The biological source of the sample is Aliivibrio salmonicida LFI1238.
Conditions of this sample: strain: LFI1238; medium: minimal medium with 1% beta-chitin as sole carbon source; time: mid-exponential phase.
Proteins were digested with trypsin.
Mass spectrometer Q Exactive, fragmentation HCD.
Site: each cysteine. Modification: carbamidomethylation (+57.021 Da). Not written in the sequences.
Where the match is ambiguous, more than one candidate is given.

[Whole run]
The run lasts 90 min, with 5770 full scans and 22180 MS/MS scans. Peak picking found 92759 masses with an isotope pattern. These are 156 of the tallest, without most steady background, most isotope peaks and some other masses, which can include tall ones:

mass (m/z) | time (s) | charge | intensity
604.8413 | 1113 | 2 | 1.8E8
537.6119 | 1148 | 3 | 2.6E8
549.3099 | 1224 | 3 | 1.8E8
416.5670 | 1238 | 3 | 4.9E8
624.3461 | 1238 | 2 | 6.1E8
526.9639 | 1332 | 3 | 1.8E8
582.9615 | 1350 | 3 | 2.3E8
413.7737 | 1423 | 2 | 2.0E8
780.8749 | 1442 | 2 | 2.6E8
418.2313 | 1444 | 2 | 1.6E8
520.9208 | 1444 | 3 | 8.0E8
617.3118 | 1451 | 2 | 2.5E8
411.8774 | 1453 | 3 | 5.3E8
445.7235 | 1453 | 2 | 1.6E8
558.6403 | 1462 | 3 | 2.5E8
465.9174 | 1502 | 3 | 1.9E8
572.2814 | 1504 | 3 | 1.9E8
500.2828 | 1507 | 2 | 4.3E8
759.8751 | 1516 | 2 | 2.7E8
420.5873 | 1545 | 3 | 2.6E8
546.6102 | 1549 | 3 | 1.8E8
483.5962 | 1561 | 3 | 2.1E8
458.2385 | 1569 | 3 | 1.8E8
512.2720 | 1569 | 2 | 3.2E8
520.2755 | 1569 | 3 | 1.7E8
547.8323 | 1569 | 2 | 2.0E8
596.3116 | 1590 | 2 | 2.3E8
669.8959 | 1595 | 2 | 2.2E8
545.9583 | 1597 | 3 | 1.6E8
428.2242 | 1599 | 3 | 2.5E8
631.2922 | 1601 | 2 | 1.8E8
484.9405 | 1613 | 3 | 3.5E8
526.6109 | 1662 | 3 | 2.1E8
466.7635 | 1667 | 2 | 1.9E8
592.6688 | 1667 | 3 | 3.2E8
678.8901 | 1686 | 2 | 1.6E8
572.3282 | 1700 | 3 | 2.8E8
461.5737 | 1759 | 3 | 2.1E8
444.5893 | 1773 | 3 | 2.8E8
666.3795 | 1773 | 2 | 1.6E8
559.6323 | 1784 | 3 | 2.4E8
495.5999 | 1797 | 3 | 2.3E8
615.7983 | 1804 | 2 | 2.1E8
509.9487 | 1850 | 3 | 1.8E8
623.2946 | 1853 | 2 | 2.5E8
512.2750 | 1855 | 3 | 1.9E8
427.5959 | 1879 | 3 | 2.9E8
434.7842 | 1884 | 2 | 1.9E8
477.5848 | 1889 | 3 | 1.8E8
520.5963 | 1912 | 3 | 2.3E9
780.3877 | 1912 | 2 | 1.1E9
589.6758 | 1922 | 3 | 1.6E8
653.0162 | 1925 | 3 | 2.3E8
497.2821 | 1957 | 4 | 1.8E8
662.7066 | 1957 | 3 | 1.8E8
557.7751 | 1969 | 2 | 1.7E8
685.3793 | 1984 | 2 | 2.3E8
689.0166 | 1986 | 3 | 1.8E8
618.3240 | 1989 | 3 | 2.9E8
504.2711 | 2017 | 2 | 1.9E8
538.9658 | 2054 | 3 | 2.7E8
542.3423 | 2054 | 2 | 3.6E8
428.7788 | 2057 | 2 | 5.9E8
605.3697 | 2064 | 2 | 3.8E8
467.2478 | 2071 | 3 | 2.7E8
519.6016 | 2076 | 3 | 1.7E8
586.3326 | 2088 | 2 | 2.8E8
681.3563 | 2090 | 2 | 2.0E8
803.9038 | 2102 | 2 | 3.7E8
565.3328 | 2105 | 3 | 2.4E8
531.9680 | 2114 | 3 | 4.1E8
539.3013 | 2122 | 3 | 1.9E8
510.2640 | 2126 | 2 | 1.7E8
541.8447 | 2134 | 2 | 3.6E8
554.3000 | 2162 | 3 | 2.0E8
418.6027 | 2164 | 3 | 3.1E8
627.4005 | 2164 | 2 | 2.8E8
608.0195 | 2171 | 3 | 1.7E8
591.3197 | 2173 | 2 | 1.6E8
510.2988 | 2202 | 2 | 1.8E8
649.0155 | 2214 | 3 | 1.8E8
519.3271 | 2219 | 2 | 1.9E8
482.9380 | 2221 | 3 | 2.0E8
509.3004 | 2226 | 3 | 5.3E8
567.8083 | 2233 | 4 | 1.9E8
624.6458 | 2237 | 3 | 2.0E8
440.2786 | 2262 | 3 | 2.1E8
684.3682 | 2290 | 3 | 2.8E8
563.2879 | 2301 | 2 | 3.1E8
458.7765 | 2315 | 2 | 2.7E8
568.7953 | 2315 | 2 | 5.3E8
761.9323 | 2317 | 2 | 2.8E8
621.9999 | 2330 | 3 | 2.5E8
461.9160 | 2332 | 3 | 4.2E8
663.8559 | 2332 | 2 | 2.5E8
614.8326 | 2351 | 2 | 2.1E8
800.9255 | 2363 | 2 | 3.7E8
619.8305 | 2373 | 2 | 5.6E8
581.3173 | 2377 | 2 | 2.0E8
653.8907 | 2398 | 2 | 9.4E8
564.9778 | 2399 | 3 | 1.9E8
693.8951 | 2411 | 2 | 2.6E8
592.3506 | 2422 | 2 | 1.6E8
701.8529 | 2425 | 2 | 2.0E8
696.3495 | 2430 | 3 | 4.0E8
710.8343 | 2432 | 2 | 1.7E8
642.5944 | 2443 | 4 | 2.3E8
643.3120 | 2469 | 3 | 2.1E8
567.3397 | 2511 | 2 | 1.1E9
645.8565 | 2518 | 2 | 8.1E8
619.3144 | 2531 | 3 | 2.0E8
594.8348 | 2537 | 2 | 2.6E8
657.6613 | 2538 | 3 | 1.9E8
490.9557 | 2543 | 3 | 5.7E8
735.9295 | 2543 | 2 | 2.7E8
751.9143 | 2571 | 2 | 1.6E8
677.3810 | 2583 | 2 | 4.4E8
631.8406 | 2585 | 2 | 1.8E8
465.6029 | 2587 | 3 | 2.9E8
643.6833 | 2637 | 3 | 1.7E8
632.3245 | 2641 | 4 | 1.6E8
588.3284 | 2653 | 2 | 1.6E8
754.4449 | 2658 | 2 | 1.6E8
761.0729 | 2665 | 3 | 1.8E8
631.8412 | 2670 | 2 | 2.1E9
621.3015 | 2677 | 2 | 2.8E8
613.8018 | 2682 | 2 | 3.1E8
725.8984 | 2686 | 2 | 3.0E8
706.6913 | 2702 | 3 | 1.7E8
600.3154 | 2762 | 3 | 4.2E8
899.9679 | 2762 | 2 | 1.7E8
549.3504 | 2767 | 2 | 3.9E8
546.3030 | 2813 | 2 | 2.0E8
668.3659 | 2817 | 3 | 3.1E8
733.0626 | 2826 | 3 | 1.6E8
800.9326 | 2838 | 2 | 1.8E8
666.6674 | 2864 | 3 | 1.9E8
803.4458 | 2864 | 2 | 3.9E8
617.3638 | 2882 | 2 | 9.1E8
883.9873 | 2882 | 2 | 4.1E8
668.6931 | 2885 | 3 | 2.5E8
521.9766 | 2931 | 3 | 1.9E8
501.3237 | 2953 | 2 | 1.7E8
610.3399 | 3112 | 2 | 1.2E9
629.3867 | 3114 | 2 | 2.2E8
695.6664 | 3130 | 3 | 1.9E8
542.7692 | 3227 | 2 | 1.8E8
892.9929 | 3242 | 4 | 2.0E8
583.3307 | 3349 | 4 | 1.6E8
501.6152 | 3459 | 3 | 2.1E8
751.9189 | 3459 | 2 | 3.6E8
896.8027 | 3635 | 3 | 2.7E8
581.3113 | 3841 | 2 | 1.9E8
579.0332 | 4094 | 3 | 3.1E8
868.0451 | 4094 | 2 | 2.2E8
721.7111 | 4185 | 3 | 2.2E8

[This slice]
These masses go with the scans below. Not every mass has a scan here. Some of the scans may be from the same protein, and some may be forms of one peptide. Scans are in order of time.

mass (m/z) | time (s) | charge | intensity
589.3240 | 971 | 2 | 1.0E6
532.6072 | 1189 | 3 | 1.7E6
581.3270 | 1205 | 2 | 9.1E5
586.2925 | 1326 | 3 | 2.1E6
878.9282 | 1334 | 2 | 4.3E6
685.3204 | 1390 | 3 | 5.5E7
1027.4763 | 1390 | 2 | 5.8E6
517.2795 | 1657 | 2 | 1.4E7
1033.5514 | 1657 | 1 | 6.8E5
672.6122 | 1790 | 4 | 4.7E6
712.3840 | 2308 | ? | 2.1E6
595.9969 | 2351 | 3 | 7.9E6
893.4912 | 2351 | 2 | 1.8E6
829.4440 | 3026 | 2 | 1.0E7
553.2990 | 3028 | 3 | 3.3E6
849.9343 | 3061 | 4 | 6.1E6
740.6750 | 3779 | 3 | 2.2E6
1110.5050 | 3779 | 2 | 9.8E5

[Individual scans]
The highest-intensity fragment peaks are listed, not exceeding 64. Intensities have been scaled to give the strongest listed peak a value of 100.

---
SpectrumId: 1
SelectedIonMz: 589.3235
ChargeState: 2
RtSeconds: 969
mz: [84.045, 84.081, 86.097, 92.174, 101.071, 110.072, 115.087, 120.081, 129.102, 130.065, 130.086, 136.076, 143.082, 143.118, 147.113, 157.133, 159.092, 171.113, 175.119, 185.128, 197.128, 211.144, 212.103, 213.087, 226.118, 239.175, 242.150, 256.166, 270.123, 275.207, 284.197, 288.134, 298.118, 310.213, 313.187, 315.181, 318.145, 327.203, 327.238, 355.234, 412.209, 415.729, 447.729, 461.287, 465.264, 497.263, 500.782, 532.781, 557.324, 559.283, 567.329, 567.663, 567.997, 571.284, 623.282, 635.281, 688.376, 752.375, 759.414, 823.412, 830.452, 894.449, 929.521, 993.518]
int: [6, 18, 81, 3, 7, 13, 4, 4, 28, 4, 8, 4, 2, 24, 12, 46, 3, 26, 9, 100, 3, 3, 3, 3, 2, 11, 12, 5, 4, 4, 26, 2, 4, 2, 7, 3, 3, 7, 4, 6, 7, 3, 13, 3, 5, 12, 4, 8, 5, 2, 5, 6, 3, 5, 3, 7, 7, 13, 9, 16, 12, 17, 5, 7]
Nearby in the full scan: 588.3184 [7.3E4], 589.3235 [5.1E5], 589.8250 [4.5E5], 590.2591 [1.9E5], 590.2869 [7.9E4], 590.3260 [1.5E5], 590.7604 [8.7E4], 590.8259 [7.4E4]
Peptide: IAVAAGSM(+15.99)WKK (99%)
From: Oligopeptide transport system permease protein B (oppA, B6EH49)
Annotation: 185.13 is b2, 86.10 is imm(L/I), 157.13 is a2, 129.10 is y1-H2O, 284.20 is b3, 171.11 is int AV, 143.12 is int AV-CO, 84.08 is imm(K-NH3), 894.45 is y8, 823.41 is y7, 752.38 is y6, 447.73 is y8^2, 147.11 is y1, 830.45 is y8-CH4SO, 497.26 is y9^2, 242.15 is int AVA, 759.41 is y7-CH4SO, 532.78 is y10^2, 130.09 is y1-NH3, 993.52 is y9, 313.19 is int AVAA, 412.21 is y7^2, 688.38 is y6-CH4SO, 355.23 is b4, 557.32 is prec-CH4SO^2, 465.26 is y9-CH4SO^2, 929.52 is y9-CH4SO, 327.24 is a4, 115.09 is int AA-CO, 275.21 is y2, 500.78 is y10-CH4SO^2, 315.18 is int WK, 415.73 is y8-CH4SO^2, 461.29 is y3, 159.09 is imm(W), 143.08 is int AA

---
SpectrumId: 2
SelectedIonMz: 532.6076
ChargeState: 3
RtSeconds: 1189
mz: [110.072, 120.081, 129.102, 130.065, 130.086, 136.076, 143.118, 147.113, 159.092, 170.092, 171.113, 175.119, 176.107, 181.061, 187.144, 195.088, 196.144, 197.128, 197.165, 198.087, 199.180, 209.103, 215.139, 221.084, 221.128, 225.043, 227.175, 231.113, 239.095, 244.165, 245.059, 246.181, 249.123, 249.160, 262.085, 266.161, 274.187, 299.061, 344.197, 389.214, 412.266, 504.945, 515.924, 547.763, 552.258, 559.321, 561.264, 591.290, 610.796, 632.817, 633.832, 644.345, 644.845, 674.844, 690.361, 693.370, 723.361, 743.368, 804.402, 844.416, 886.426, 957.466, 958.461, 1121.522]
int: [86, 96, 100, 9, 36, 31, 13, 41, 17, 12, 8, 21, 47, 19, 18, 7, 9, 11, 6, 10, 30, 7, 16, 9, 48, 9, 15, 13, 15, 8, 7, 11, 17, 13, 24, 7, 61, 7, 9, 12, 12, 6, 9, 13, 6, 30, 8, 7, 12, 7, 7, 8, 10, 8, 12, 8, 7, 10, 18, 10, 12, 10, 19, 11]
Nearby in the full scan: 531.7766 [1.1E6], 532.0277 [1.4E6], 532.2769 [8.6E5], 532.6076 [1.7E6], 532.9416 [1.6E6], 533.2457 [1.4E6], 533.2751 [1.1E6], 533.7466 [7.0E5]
Peptide: FTLLYNTSEN(+0.98)HKK (95%)
From: Oligopeptide transport system permease protein B (oppA, B6EH49)
Annotation: 129.10 is y1-H2O, 120.08 is imm(F), 110.07 is imm(H), 221.13 is a2, 147.11 is y1, 130.09 is y1-NH3, 136.08 is imm(Y), 958.46 is y8, 249.12 is b2, 231.11 is b2-H2O, 412.27 is y3, 1121.52 is y9, 844.42 is y7, 743.37 is y6, 344.20 is b3-H2O, 561.26 is y9^2, 552.26 is y9-H2O^2

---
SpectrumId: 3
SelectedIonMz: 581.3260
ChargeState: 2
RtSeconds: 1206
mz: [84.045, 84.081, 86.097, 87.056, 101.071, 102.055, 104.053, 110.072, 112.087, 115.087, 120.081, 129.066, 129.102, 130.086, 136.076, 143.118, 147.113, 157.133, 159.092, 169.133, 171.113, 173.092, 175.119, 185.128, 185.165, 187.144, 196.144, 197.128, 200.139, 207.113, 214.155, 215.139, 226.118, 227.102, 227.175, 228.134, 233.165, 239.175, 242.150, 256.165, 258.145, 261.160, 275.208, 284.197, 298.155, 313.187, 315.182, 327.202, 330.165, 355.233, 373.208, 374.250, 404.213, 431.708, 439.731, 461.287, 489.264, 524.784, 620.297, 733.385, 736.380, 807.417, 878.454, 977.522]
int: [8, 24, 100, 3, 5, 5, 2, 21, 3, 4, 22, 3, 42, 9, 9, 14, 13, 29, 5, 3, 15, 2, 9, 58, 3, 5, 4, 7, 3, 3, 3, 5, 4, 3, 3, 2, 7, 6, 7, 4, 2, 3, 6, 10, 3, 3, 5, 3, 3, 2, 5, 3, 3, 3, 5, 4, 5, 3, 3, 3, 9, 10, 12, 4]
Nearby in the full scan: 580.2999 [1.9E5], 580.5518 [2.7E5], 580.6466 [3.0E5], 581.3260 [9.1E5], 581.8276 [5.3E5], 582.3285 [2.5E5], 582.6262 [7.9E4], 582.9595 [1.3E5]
Against scan 1, the neutral mass is about 15.99 Da lighter. Shared peaks include scan 1's b2, b3, b4, y1, y2 and y3. Moved by the same mass, divided by the ion's charge: scan 1's y6 to 736.38, y7 to 807.42, y7^2 to 404.21, y8 to 878.45, y8^2 to 439.73.
Peptide: IAVAAGSMWKK (99%)
From: Oligopeptide transport system permease protein B (oppA, B6EH49)
Annotation: 86.10 is imm(L/I), 185.13 is b2, 129.10 is y1-H2O, 157.13 is a2, 84.08 is imm(K-NH3), 171.11 is int AV, 143.12 is int AV-CO, 147.11 is y1, 878.45 is y8, 284.20 is b3, 807.42 is y7, 736.38 is y6, 130.09 is y1-NH3, 242.15 is int AVA, 275.21 is y2, 159.09 is imm(W), 101.07 is int AG-CO, 489.26 is y9^2, 439.73 is y8^2, 315.18 is int WK, 977.52 is y9, 461.29 is y3, 129.07 is int AG, 404.21 is y7^2, 313.19 is int AVAA, 524.78 is y10^2, 355.23 is b4, 104.05 is imm(M)

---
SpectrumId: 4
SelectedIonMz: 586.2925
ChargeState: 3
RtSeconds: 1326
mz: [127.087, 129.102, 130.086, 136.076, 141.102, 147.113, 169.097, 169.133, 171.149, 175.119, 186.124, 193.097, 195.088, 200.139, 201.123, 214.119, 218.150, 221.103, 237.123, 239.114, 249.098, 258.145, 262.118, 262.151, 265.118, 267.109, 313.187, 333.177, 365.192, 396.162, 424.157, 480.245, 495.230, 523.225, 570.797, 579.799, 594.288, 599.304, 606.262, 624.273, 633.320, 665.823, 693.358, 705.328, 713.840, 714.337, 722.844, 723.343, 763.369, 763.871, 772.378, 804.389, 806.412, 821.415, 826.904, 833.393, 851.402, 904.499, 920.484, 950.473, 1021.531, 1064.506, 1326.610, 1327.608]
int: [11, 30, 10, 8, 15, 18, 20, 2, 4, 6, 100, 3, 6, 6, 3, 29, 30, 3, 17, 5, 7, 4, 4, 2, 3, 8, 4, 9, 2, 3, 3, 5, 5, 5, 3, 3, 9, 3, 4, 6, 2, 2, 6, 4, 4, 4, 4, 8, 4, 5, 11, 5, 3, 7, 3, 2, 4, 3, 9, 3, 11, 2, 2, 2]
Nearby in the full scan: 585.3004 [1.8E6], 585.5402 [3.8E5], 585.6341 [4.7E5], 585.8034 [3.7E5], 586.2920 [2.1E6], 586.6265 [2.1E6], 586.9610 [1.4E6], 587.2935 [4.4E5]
Peptide: TYLDSKDQGQFEVAR (55%)
From: Oligopeptide transport system permease protein B (oppA, B6EH49), if the peptide is right
Annotation: 237.12 is a2, 136.08 is imm(Y), 175.12 is y1, 265.12 is b2, 806.41 is y7

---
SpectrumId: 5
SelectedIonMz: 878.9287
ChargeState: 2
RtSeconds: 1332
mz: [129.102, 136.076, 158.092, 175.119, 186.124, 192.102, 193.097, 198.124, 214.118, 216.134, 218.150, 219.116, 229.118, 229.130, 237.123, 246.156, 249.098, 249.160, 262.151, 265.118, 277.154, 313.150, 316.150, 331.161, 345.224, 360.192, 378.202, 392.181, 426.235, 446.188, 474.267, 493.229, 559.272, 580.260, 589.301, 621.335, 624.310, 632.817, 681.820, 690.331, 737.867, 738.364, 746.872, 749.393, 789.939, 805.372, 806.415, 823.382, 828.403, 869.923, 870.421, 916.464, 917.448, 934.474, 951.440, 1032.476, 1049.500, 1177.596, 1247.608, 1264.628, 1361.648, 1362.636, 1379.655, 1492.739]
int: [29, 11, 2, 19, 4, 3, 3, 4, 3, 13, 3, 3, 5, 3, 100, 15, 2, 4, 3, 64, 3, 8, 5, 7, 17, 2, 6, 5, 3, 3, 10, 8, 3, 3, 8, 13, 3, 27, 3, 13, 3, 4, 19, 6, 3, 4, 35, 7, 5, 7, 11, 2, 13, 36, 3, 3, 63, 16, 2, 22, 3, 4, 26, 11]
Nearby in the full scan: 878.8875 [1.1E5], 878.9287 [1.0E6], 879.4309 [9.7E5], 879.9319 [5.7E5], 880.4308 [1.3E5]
Peptide: TYLDSKDQGQFEVAR (99%)
From: Oligopeptide transport system permease protein B (oppA, B6EH49)
Annotation: 237.12 is a2, 265.12 is b2, 1049.50 is y9, 934.47 is y8, 806.42 is y7, 632.82 is y11^2, 1379.66 is y12, 1264.63 is y11, 175.12 is y1, 746.87 is y13^2, 345.22 is y3, 1177.60 is y10, 246.16 is y2, 216.13 is int SK, 621.34 is y5, 917.45 is y8-NH3, 690.33 is y12^2, 870.42 is prec-NH3^2, 1492.74 is y13, 136.08 is imm(Y), 474.27 is y4, 589.30 is y10^2, 313.15 is int DSK-H2O, 493.23 is b4, 823.38 is b7, 331.16 is int DSK, 869.92 is prec-H2O^2, 378.20 is b3, 749.39 is y6, 392.18 is int YLD, 316.15 is int LDS, 828.40 is y14^2, 229.12 is int LD, 249.16 is int YL-CO, 198.12 is int SK-H2O, 1362.64 is y12-NH3, 738.36 is y13-NH3^2, 805.37 is b7-H2O, 446.19 is int DSKD, 1032.48 is y9-NH3, 737.87 is y13-H2O^2, 951.44 is b8, 624.31 is y11-NH3^2, 580.26 is b5, 229.13 is y2-NH3, 681.82 is y12-NH3^2, 277.15 is int YL, 1361.65 is y12-H2O, 916.46 is y8-H2O, 158.09 is y1-NH3, 1247.61 is y11-NH3, 360.19 is b3-H2O

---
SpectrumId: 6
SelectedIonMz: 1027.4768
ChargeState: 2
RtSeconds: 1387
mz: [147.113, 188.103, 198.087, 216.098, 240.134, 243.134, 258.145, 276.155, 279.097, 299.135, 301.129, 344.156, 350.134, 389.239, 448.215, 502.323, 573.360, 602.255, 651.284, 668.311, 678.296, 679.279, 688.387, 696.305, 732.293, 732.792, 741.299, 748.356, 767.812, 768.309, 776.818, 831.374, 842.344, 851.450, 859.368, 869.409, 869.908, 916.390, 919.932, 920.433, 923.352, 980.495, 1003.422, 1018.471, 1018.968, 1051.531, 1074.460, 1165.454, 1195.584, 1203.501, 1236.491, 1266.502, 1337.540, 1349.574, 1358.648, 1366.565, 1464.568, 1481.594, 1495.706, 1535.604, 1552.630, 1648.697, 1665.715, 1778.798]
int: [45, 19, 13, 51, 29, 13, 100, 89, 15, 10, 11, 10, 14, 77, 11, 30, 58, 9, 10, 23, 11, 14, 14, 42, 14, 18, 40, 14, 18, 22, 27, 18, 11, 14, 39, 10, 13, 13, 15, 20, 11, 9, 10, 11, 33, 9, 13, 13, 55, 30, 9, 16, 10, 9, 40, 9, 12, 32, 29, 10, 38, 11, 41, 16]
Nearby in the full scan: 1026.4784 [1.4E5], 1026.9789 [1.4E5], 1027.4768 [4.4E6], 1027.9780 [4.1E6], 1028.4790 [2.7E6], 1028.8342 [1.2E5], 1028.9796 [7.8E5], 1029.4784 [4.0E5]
Peptide: NTTGGQHYGSAEYDALIEK (99%)
From: Oligopeptide transport system permease protein B (oppA, B6EH49)
Annotation: 258.15 is y2-H2O, 276.16 is y2, 389.24 is y3, 573.36 is y5, 1195.58 is y11, 216.10 is b2, 147.11 is y1, 696.31 is b7, 1665.72 is b16, 741.30 is b14^2, 1358.65 is y12, 859.37 is b8, 1552.63 is b15, 1018.97 is prec-NH3^2, 1481.59 is b14, 502.32 is y4, 1203.50 is b12, 1495.71 is y13, 776.82 is b15^2, 668.31 is a7, 768.31 is b15-NH3^2, 920.43 is y17^2+i, 188.10 is a2, 831.37 is a8, 732.79 is b14-NH3^2, 767.81 is b15-H2O^2, 1778.80 is b17, 279.10 is int YD, 919.93 is y17^2, 851.45 is y7, 688.39 is y6, 732.29 is b14-H2O^2, 350.13 is int YDA, 679.28 is b7-NH3, 748.36 is y13^2, 916.39 is b9, 1074.46 is b11, 243.13 is int IE, 198.09 is b2-H2O, 869.91 is y16^2+i, 1464.57 is b14-NH3, 678.30 is b7-H2O, 1018.47 is prec-H2O^2, 842.34 is b8-NH3, 301.13 is int HY, 1648.70 is b16-NH3, 869.41 is y16^2, 344.16 is int TGGQ, 1003.42 is b10, 299.14 is b3-H2O, 1535.60 is b15-NH3, 1051.53 is y9, 1366.57 is b13, 602.26 is b12^2, 980.50 is y8

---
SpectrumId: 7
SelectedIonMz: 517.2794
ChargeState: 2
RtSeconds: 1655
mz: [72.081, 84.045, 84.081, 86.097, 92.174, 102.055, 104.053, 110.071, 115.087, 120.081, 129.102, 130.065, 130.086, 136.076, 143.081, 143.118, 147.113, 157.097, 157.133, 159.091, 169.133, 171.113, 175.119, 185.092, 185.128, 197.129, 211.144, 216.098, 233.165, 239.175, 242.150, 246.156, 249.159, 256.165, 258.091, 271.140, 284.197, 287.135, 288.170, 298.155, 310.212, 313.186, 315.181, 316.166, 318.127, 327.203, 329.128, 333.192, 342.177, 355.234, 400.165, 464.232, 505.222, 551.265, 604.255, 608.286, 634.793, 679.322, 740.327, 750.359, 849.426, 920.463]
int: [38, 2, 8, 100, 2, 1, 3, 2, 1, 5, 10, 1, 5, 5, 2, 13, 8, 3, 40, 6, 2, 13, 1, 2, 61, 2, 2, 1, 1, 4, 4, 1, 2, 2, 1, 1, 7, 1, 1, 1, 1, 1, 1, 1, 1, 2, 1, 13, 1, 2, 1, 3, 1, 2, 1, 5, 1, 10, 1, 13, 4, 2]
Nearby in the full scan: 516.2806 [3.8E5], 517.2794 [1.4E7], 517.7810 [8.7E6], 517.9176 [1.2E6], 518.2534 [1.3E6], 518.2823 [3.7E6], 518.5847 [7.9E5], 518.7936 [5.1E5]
Relative to scan 3, this peptide measures about 128.09 Da lighter. Shared peaks include scan 3's b2, b3, b4 and y1. Moved by the same mass: scan 3's y3 to 333.19 (y2 here), y6 to 608.29 (y5 here), y7 to 679.32 (y6 here), y8 to 750.36 (y7 here), y9 to 849.43 (y8 here).
Peptide: IAVAAGSMWK (99%)
From: Oligopeptide transport system permease protein B (oppA, B6EH49)
Annotation: 86.10 is imm(L/I), 185.13 is b2, 157.13 is a2, 72.08 is imm(V), 333.19 is y2, 171.11 is int AV, 143.12 is int AV-CO, 750.36 is y7, 129.10 is y1-H2O, 679.32 is y6, 84.08 is imm(K-NH3), 147.11 is y1, 284.20 is b3, 159.09 is imm(W), 608.29 is y5, 130.09 is y1-NH3, 849.43 is y8, 242.15 is int AVA, 104.05 is imm(M), 464.23 is y3, 920.46 is y9, 143.08 is int AA, 551.27 is y4, 355.23 is b4, 313.19 is int AVAA, 318.13 is int MW, 216.10 is int AGS, 316.17 is y2-NH3, 287.14 is int AAGS, 315.18 is y2-H2O, 115.09 is int AA-CO

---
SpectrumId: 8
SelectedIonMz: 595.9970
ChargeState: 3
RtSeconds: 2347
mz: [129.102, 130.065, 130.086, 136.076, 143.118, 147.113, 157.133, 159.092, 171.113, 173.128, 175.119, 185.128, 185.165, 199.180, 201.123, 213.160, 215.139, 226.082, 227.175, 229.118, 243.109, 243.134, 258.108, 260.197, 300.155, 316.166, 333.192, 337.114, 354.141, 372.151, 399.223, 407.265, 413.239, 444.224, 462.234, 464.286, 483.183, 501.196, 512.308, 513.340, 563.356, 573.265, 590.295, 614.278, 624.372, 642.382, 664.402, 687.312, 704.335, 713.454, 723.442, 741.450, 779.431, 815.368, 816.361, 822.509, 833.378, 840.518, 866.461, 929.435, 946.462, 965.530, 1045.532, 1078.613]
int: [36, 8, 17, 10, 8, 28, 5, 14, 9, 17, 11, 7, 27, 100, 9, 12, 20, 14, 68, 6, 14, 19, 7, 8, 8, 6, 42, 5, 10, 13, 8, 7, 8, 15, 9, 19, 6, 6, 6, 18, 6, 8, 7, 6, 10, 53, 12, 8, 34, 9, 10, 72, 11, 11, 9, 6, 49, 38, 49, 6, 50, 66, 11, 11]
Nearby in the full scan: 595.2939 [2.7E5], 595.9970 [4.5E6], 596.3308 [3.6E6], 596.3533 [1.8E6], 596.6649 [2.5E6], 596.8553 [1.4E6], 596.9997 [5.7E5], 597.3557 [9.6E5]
Peptide: KTLGLEVVLENQEWK (99%)
From: Oligopeptide transport system permease protein B (oppA, B6EH49)
Annotation: 741.45 is b7, 642.38 is b6, 946.46 is y7, 833.38 is y6, 333.19 is y2, 840.52 is b8, 129.10 is y1-H2O, 704.34 is y5, 147.11 is y1, 185.17 is int VL-CO, 215.14 is int TL, 243.13 is int LE, 513.34 is b5, 130.09 is y1-NH3, 444.22 is y3-H2O, 243.11 is int NQ, 159.09 is imm(W), 372.15 is int ENQ, 213.16 is int VL, 1045.53 is y8, 815.37 is y6-H2O, 624.37 is b6-H2O, 723.44 is b7-H2O, 354.14 is int ENQ-H2O, 201.12 is int EV-CO, 713.45 is a7, 171.11 is int LG, 462.23 is y3, 143.12 is int LG-CO, 687.31 is y5-NH3, 573.27 is y4-NH3, 413.24 is int LGLE, 399.22 is int GLEV, 300.16 is int GLE, 258.11 is int QE, 590.30 is y4, 501.20 is int ENQE, 822.51 is b8-H2O, 229.12 is int EV, 929.44 is y7-NH3, 316.17 is y2-NH3

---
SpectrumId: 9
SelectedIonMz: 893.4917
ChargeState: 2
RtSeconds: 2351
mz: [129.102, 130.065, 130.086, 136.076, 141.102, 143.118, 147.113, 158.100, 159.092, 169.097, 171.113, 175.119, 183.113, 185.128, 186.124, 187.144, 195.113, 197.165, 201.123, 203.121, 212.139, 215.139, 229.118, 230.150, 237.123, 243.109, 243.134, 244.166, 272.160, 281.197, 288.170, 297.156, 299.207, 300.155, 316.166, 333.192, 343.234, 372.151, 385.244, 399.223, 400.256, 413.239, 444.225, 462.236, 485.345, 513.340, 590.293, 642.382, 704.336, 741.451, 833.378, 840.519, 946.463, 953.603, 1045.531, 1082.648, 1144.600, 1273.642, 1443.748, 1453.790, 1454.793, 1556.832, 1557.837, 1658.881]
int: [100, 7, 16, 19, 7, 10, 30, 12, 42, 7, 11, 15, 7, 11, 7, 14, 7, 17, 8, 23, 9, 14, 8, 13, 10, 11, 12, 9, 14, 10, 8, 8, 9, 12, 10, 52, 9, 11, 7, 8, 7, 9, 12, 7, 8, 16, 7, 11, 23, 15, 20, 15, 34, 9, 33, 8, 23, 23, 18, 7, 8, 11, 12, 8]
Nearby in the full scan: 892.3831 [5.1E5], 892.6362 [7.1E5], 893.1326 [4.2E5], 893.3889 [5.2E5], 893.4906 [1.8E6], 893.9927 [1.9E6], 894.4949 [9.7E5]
The same neutral mass as scan 8, at another charge and at about the same time. The peaks in common include that scan's y1, y2, y3, y4, y5, y6, y7 and y8.
Peptide: KTLGLEVVLENQEWK (99%)
From: Oligopeptide transport system permease protein B (oppA, B6EH49)
Annotation: 129.10 is y1-H2O, 333.19 is y2, 159.09 is imm(W), 946.46 is y7, 1045.53 is y8, 147.11 is y1, 1273.64 is y10, 1144.60 is y9, 704.34 is y5, 833.38 is y6, 1443.75 is y12, 130.09 is y1-NH3, 513.34 is b5, 741.45 is b7, 840.52 is b8, 187.14 is int TL-CO, 215.14 is int TL, 272.16 is int TLG, 230.15 is b2, 444.23 is y3-H2O, 243.13 is int LE, 300.16 is int GLE, 1557.84 is y13+i, 372.15 is int ENQ, 171.11 is int LG, 642.38 is b6, 243.11 is int NQ, 1556.83 is y13, 316.17 is y2-NH3, 143.12 is int LG-CO, 212.14 is b2-H2O, 343.23 is b3, 953.60 is b9, 413.24 is int LGLE, 399.22 is int GLEV, 1082.65 is b10, 201.12 is int EV-CO, 485.35 is a5, 1454.79 is b13+i, 229.12 is int EV, 385.24 is int TLGL, 462.24 is y3, 1453.79 is b13, 590.29 is y4, 400.26 is b4

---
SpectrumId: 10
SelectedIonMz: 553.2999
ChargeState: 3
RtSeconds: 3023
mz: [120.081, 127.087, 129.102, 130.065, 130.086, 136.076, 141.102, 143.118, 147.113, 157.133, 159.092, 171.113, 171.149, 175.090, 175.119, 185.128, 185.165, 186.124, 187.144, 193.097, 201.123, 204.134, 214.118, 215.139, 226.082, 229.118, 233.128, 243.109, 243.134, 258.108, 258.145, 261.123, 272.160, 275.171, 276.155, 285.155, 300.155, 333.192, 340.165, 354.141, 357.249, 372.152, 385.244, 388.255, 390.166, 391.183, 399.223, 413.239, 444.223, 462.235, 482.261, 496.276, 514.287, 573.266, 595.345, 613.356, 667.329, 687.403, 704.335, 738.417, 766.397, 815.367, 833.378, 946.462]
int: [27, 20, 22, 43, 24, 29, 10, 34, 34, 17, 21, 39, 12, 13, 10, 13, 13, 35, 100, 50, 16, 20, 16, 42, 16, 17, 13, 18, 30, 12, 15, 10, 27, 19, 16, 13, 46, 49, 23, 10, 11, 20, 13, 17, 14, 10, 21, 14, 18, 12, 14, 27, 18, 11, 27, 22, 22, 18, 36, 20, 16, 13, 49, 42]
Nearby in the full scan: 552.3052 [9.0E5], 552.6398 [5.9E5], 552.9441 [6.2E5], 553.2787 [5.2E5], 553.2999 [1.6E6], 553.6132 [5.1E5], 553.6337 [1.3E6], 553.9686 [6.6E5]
Against scan 9, the neutral mass is about 128.09 Da lighter. The peaks in common include that scan's y1, y2, y3, y5, y6 and y7. Shifted by that mass: scan 9's b3 to 215.14 (b2 here), b4 to 272.16 (b3 here), b5 to 385.24 (b4 here), b6 to 514.29 (b5 here), b7 to 613.36 (b6 here).
Peptide: TLGLEVVLENQEWK (99%)
From: Oligopeptide transport system permease protein B (oppA, B6EH49)
Annotation: 187.14 is a2, 833.38 is y6, 333.19 is y2, 300.16 is int GLE, 215.14 is b2, 946.46 is y7, 704.34 is y5, 147.11 is y1, 496.28 is b5-H2O, 272.16 is b3, 595.35 is b6-H2O, 130.09 is y1-NH3, 129.10 is y1-H2O, 613.36 is b6, 159.09 is imm(W), 399.22 is int GLEV, 372.15 is int ENQ, 514.29 is b5, 444.22 is y3-H2O, 413.24 is int LGLE, 815.37 is y6-H2O, 385.24 is b4, 462.24 is y3, 357.25 is a4, 573.27 is y4-NH3, 354.14 is int ENQ-H2O

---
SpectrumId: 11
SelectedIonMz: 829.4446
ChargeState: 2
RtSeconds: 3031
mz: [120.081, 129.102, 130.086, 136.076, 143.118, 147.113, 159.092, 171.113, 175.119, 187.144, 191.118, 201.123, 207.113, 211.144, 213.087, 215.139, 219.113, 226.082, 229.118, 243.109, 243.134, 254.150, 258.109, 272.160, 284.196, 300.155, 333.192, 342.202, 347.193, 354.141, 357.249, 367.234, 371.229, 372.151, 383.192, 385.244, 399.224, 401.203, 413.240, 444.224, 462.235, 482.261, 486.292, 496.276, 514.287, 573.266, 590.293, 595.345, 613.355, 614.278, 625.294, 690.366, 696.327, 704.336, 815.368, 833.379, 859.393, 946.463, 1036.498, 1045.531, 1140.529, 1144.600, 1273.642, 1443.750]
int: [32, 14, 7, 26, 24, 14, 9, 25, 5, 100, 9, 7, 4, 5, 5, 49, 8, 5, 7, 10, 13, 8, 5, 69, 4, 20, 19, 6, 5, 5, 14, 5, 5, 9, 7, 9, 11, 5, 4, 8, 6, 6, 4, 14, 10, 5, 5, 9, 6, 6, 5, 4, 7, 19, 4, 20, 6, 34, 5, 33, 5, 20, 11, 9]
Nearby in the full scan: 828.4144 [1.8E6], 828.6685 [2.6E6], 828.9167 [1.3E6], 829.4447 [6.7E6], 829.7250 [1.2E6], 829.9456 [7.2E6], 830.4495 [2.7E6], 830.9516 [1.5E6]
Same neutral mass as scan 10, in a different charge state and at about the same time. The peaks in common include scan 10's b5, b6, y1, y2, y3, y5, y6 and y7.
Peptide: TLGLEVVLENQEWK (99%)
From: Oligopeptide transport system permease protein B (oppA, B6EH49)
Annotation: 187.14 is a2, 272.16 is b3, 215.14 is b2, 946.46 is y7, 1045.53 is y8, 171.11 is int LG, 143.12 is int LG-CO, 833.38 is y6, 300.16 is int GLE, 1144.60 is y9, 333.19 is y2, 704.34 is y5, 496.28 is b5-H2O, 129.10 is y1-H2O, 147.11 is y1, 357.25 is a4, 243.13 is int LE, 1273.64 is y10, 399.22 is int GLEV, 514.29 is b5, 243.11 is int NQ, 595.35 is b6-H2O, 159.09 is imm(W), 372.15 is int ENQ, 1443.75 is y12, 385.24 is b4, 254.15 is b3-H2O, 444.22 is y3-H2O, 130.09 is y1-NH3, 201.12 is int EV-CO, 229.12 is int EV, 462.24 is y3, 613.36 is b6, 342.20 is int LEV, 354.14 is int ENQ-H2O, 573.27 is y4-NH3, 258.11 is int QE, 367.23 is b4-H2O, 590.29 is y4, 486.29 is a5, 284.20 is int LGL, 413.24 is int LGLE, 815.37 is y6-H2O
Probably co-isolated: AFLVDEHAADAFYSMQTELAEK/3 at m/z 829.39, with 219.11 is b2, 347.19 is y3, 690.37 is y6, 1036.50 is y9, 1140.53 is b11

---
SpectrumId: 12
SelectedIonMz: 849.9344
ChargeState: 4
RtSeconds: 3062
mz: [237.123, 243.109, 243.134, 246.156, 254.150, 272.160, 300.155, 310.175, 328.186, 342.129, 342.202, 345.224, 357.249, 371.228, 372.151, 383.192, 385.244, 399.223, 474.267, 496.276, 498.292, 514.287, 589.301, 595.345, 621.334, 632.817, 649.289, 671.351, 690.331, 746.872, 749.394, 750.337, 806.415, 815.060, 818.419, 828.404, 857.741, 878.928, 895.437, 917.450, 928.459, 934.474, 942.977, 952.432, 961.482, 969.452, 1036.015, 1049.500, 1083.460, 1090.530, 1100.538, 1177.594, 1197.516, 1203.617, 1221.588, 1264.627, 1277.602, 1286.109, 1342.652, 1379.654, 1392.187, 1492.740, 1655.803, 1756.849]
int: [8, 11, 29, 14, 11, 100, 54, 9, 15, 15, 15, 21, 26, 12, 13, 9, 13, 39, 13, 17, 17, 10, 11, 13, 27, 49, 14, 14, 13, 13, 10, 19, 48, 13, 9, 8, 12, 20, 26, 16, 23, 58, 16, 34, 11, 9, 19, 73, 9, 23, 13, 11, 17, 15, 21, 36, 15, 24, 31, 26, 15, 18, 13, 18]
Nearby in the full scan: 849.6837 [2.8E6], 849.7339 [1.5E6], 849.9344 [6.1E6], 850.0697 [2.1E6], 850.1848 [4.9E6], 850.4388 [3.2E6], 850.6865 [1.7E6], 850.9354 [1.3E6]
Peptide: TLGLEVVLENQEWKTYLDSKDQGQFEVAR picked at isotope +1 (99%)
From: Oligopeptide transport system permease protein B (oppA, B6EH49)
Annotation: 272.16 is b3, 1049.50 is y9, 934.47 is y8, 300.16 is int GLE, 632.82 is y11^2, 806.42 is y7, 399.22 is int GLEV, 1264.63 is y11, 1342.65 is y22^2, 243.13 is int LE, 621.33 is y5, 895.44 is y22^3, 357.25 is a4, 1379.65 is y12, 1286.11 is y21^2, 928.46 is y23^3, 1221.59 is y20^2, 345.22 is y3, 878.93 is y15^2, 1036.02 is y17^2, 1492.74 is y13, 1756.85 is y15, 496.28 is b5-H2O, 942.98 is y16^2, 917.45 is y8-NH3, 342.20 is int LEV, 1277.60 is y21-NH3^2, 1392.19 is y23^2, 328.19 is int EVV, 246.16 is y2, 372.15 is int ENQ, 746.87 is y13^2, 690.33 is y12^2, 1655.80 is y14, 385.24 is b4, 1100.54 is y18^2, 474.27 is y4, 595.35 is b6-H2O, 857.74 is y21^3, 254.15 is b3-H2O, 243.11 is int NQ, 961.48 is y24^3, 1177.59 is y10, 589.30 is y10^2, 514.29 is b5, 749.39 is y6, 310.18 is int EVV-H2O, 828.40 is y14^2

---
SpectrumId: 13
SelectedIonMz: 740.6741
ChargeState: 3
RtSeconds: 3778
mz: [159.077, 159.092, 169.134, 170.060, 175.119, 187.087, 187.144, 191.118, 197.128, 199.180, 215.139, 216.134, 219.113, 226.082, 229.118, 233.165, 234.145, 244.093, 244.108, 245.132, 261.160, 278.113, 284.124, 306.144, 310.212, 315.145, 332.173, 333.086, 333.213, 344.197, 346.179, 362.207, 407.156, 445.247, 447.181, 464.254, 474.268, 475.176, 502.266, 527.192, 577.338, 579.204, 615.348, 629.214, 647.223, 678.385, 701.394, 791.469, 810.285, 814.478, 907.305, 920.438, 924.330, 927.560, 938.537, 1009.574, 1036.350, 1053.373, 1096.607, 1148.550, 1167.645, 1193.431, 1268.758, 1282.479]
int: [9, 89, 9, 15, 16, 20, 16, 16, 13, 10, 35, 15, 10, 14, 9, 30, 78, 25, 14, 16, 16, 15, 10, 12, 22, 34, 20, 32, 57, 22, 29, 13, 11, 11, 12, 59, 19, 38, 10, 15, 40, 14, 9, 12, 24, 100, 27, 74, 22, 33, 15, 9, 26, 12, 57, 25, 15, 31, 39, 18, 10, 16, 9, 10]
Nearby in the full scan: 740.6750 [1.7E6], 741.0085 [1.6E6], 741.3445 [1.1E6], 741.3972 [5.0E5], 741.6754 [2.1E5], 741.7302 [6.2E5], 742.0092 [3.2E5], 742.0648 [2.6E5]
Peptide: AGWCGDYNEASAFLTLMVSK (99%)
From: Oligopeptide transport system permease protein B (oppA, B6EH49)
Annotation: 678.39 is y6, 159.09 is imm(W), 234.15 is y2, 791.47 is y7, 464.25 is y4, 333.21 is y3, 938.54 is y8, 577.34 is y5, 1096.61 is y10, 475.18 is b4, 215.14 is int LT, 315.15 is b3, 333.09 is int CGD, 1053.37 is b9, 233.17 is int FL-CO, 346.18 is int TLM, 924.33 is b8, 244.09 is int NE, 1009.57 is y9, 647.22 is b6, 810.29 is b7, 344.20 is int LMV, 187.14 is int LT-CO, 191.12 is int AF-CO, 261.16 is int FL, 245.13 is int LM, 1193.43 is b11-H2O, 907.31 is b8-NH3, 1036.35 is b9-NH3, 278.11 is int YN, 216.13 is y2-H2O, 244.11 is int GW, 226.08 is int NE-H2O, 197.13 is int LT-H2O, 362.21 is int FLT, 447.18 is a4, 306.14 is int SAF, 629.21 is b6-H2O, 407.16 is int YNE, 445.25 is int TLMV, 1167.65 is y11, 219.11 is int AF, 1282.48 is b12, 159.08 is int AS
Probably co-isolated: TSIKETEMLDFLINLGLER/3 at m/z 741.40, with 175.12 is y1, 474.27 is y4, 701.39 is y6, 814.48 is y7, 920.44 is b8, 927.56 is y8, 1148.55 is b10

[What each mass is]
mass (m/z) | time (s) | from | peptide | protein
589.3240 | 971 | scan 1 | IAVAAGSM(+15.99)WKK | oppA
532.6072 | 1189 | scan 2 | FTLLYNTSEN(+0.98)HKK | oppA
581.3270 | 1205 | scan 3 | IAVAAGSMWKK | oppA
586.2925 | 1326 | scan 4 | TYLDSKDQGQFEVAR (uncertain) | oppA, if the peptide is right
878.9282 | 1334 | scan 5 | TYLDSKDQGQFEVAR | oppA
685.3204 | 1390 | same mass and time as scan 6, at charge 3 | NTTGGQHYGSAEYDALIEK | oppA
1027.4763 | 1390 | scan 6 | NTTGGQHYGSAEYDALIEK | oppA
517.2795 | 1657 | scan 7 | IAVAAGSMWK | oppA
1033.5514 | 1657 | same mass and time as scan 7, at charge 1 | IAVAAGSMWK | oppA
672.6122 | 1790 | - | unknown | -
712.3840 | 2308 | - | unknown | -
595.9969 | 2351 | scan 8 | KTLGLEVVLENQEWK | oppA
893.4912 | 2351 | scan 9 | KTLGLEVVLENQEWK | oppA
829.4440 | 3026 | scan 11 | TLGLEVVLENQEWK | oppA
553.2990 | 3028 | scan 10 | TLGLEVVLENQEWK | oppA
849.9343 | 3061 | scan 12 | TLGLEVVLENQEWKTYLDSKDQGQFEVAR picked at isotope +1 | oppA
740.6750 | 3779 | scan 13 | AGWCGDYNEASAFLTLMVSK | oppA
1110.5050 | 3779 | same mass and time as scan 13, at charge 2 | AGWCGDYNEASAFLTLMVSK | oppA

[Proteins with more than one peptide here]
- Scans 1, 2, 3, 5, 6, 7, 8, 9, 10, 11, 12 and 13: 9 peptides of Oligopeptide transport system permease protein B (oppA, B6EH49). These scans cover residues 398-489 of its 554 residues. Scan 4 may belong here too.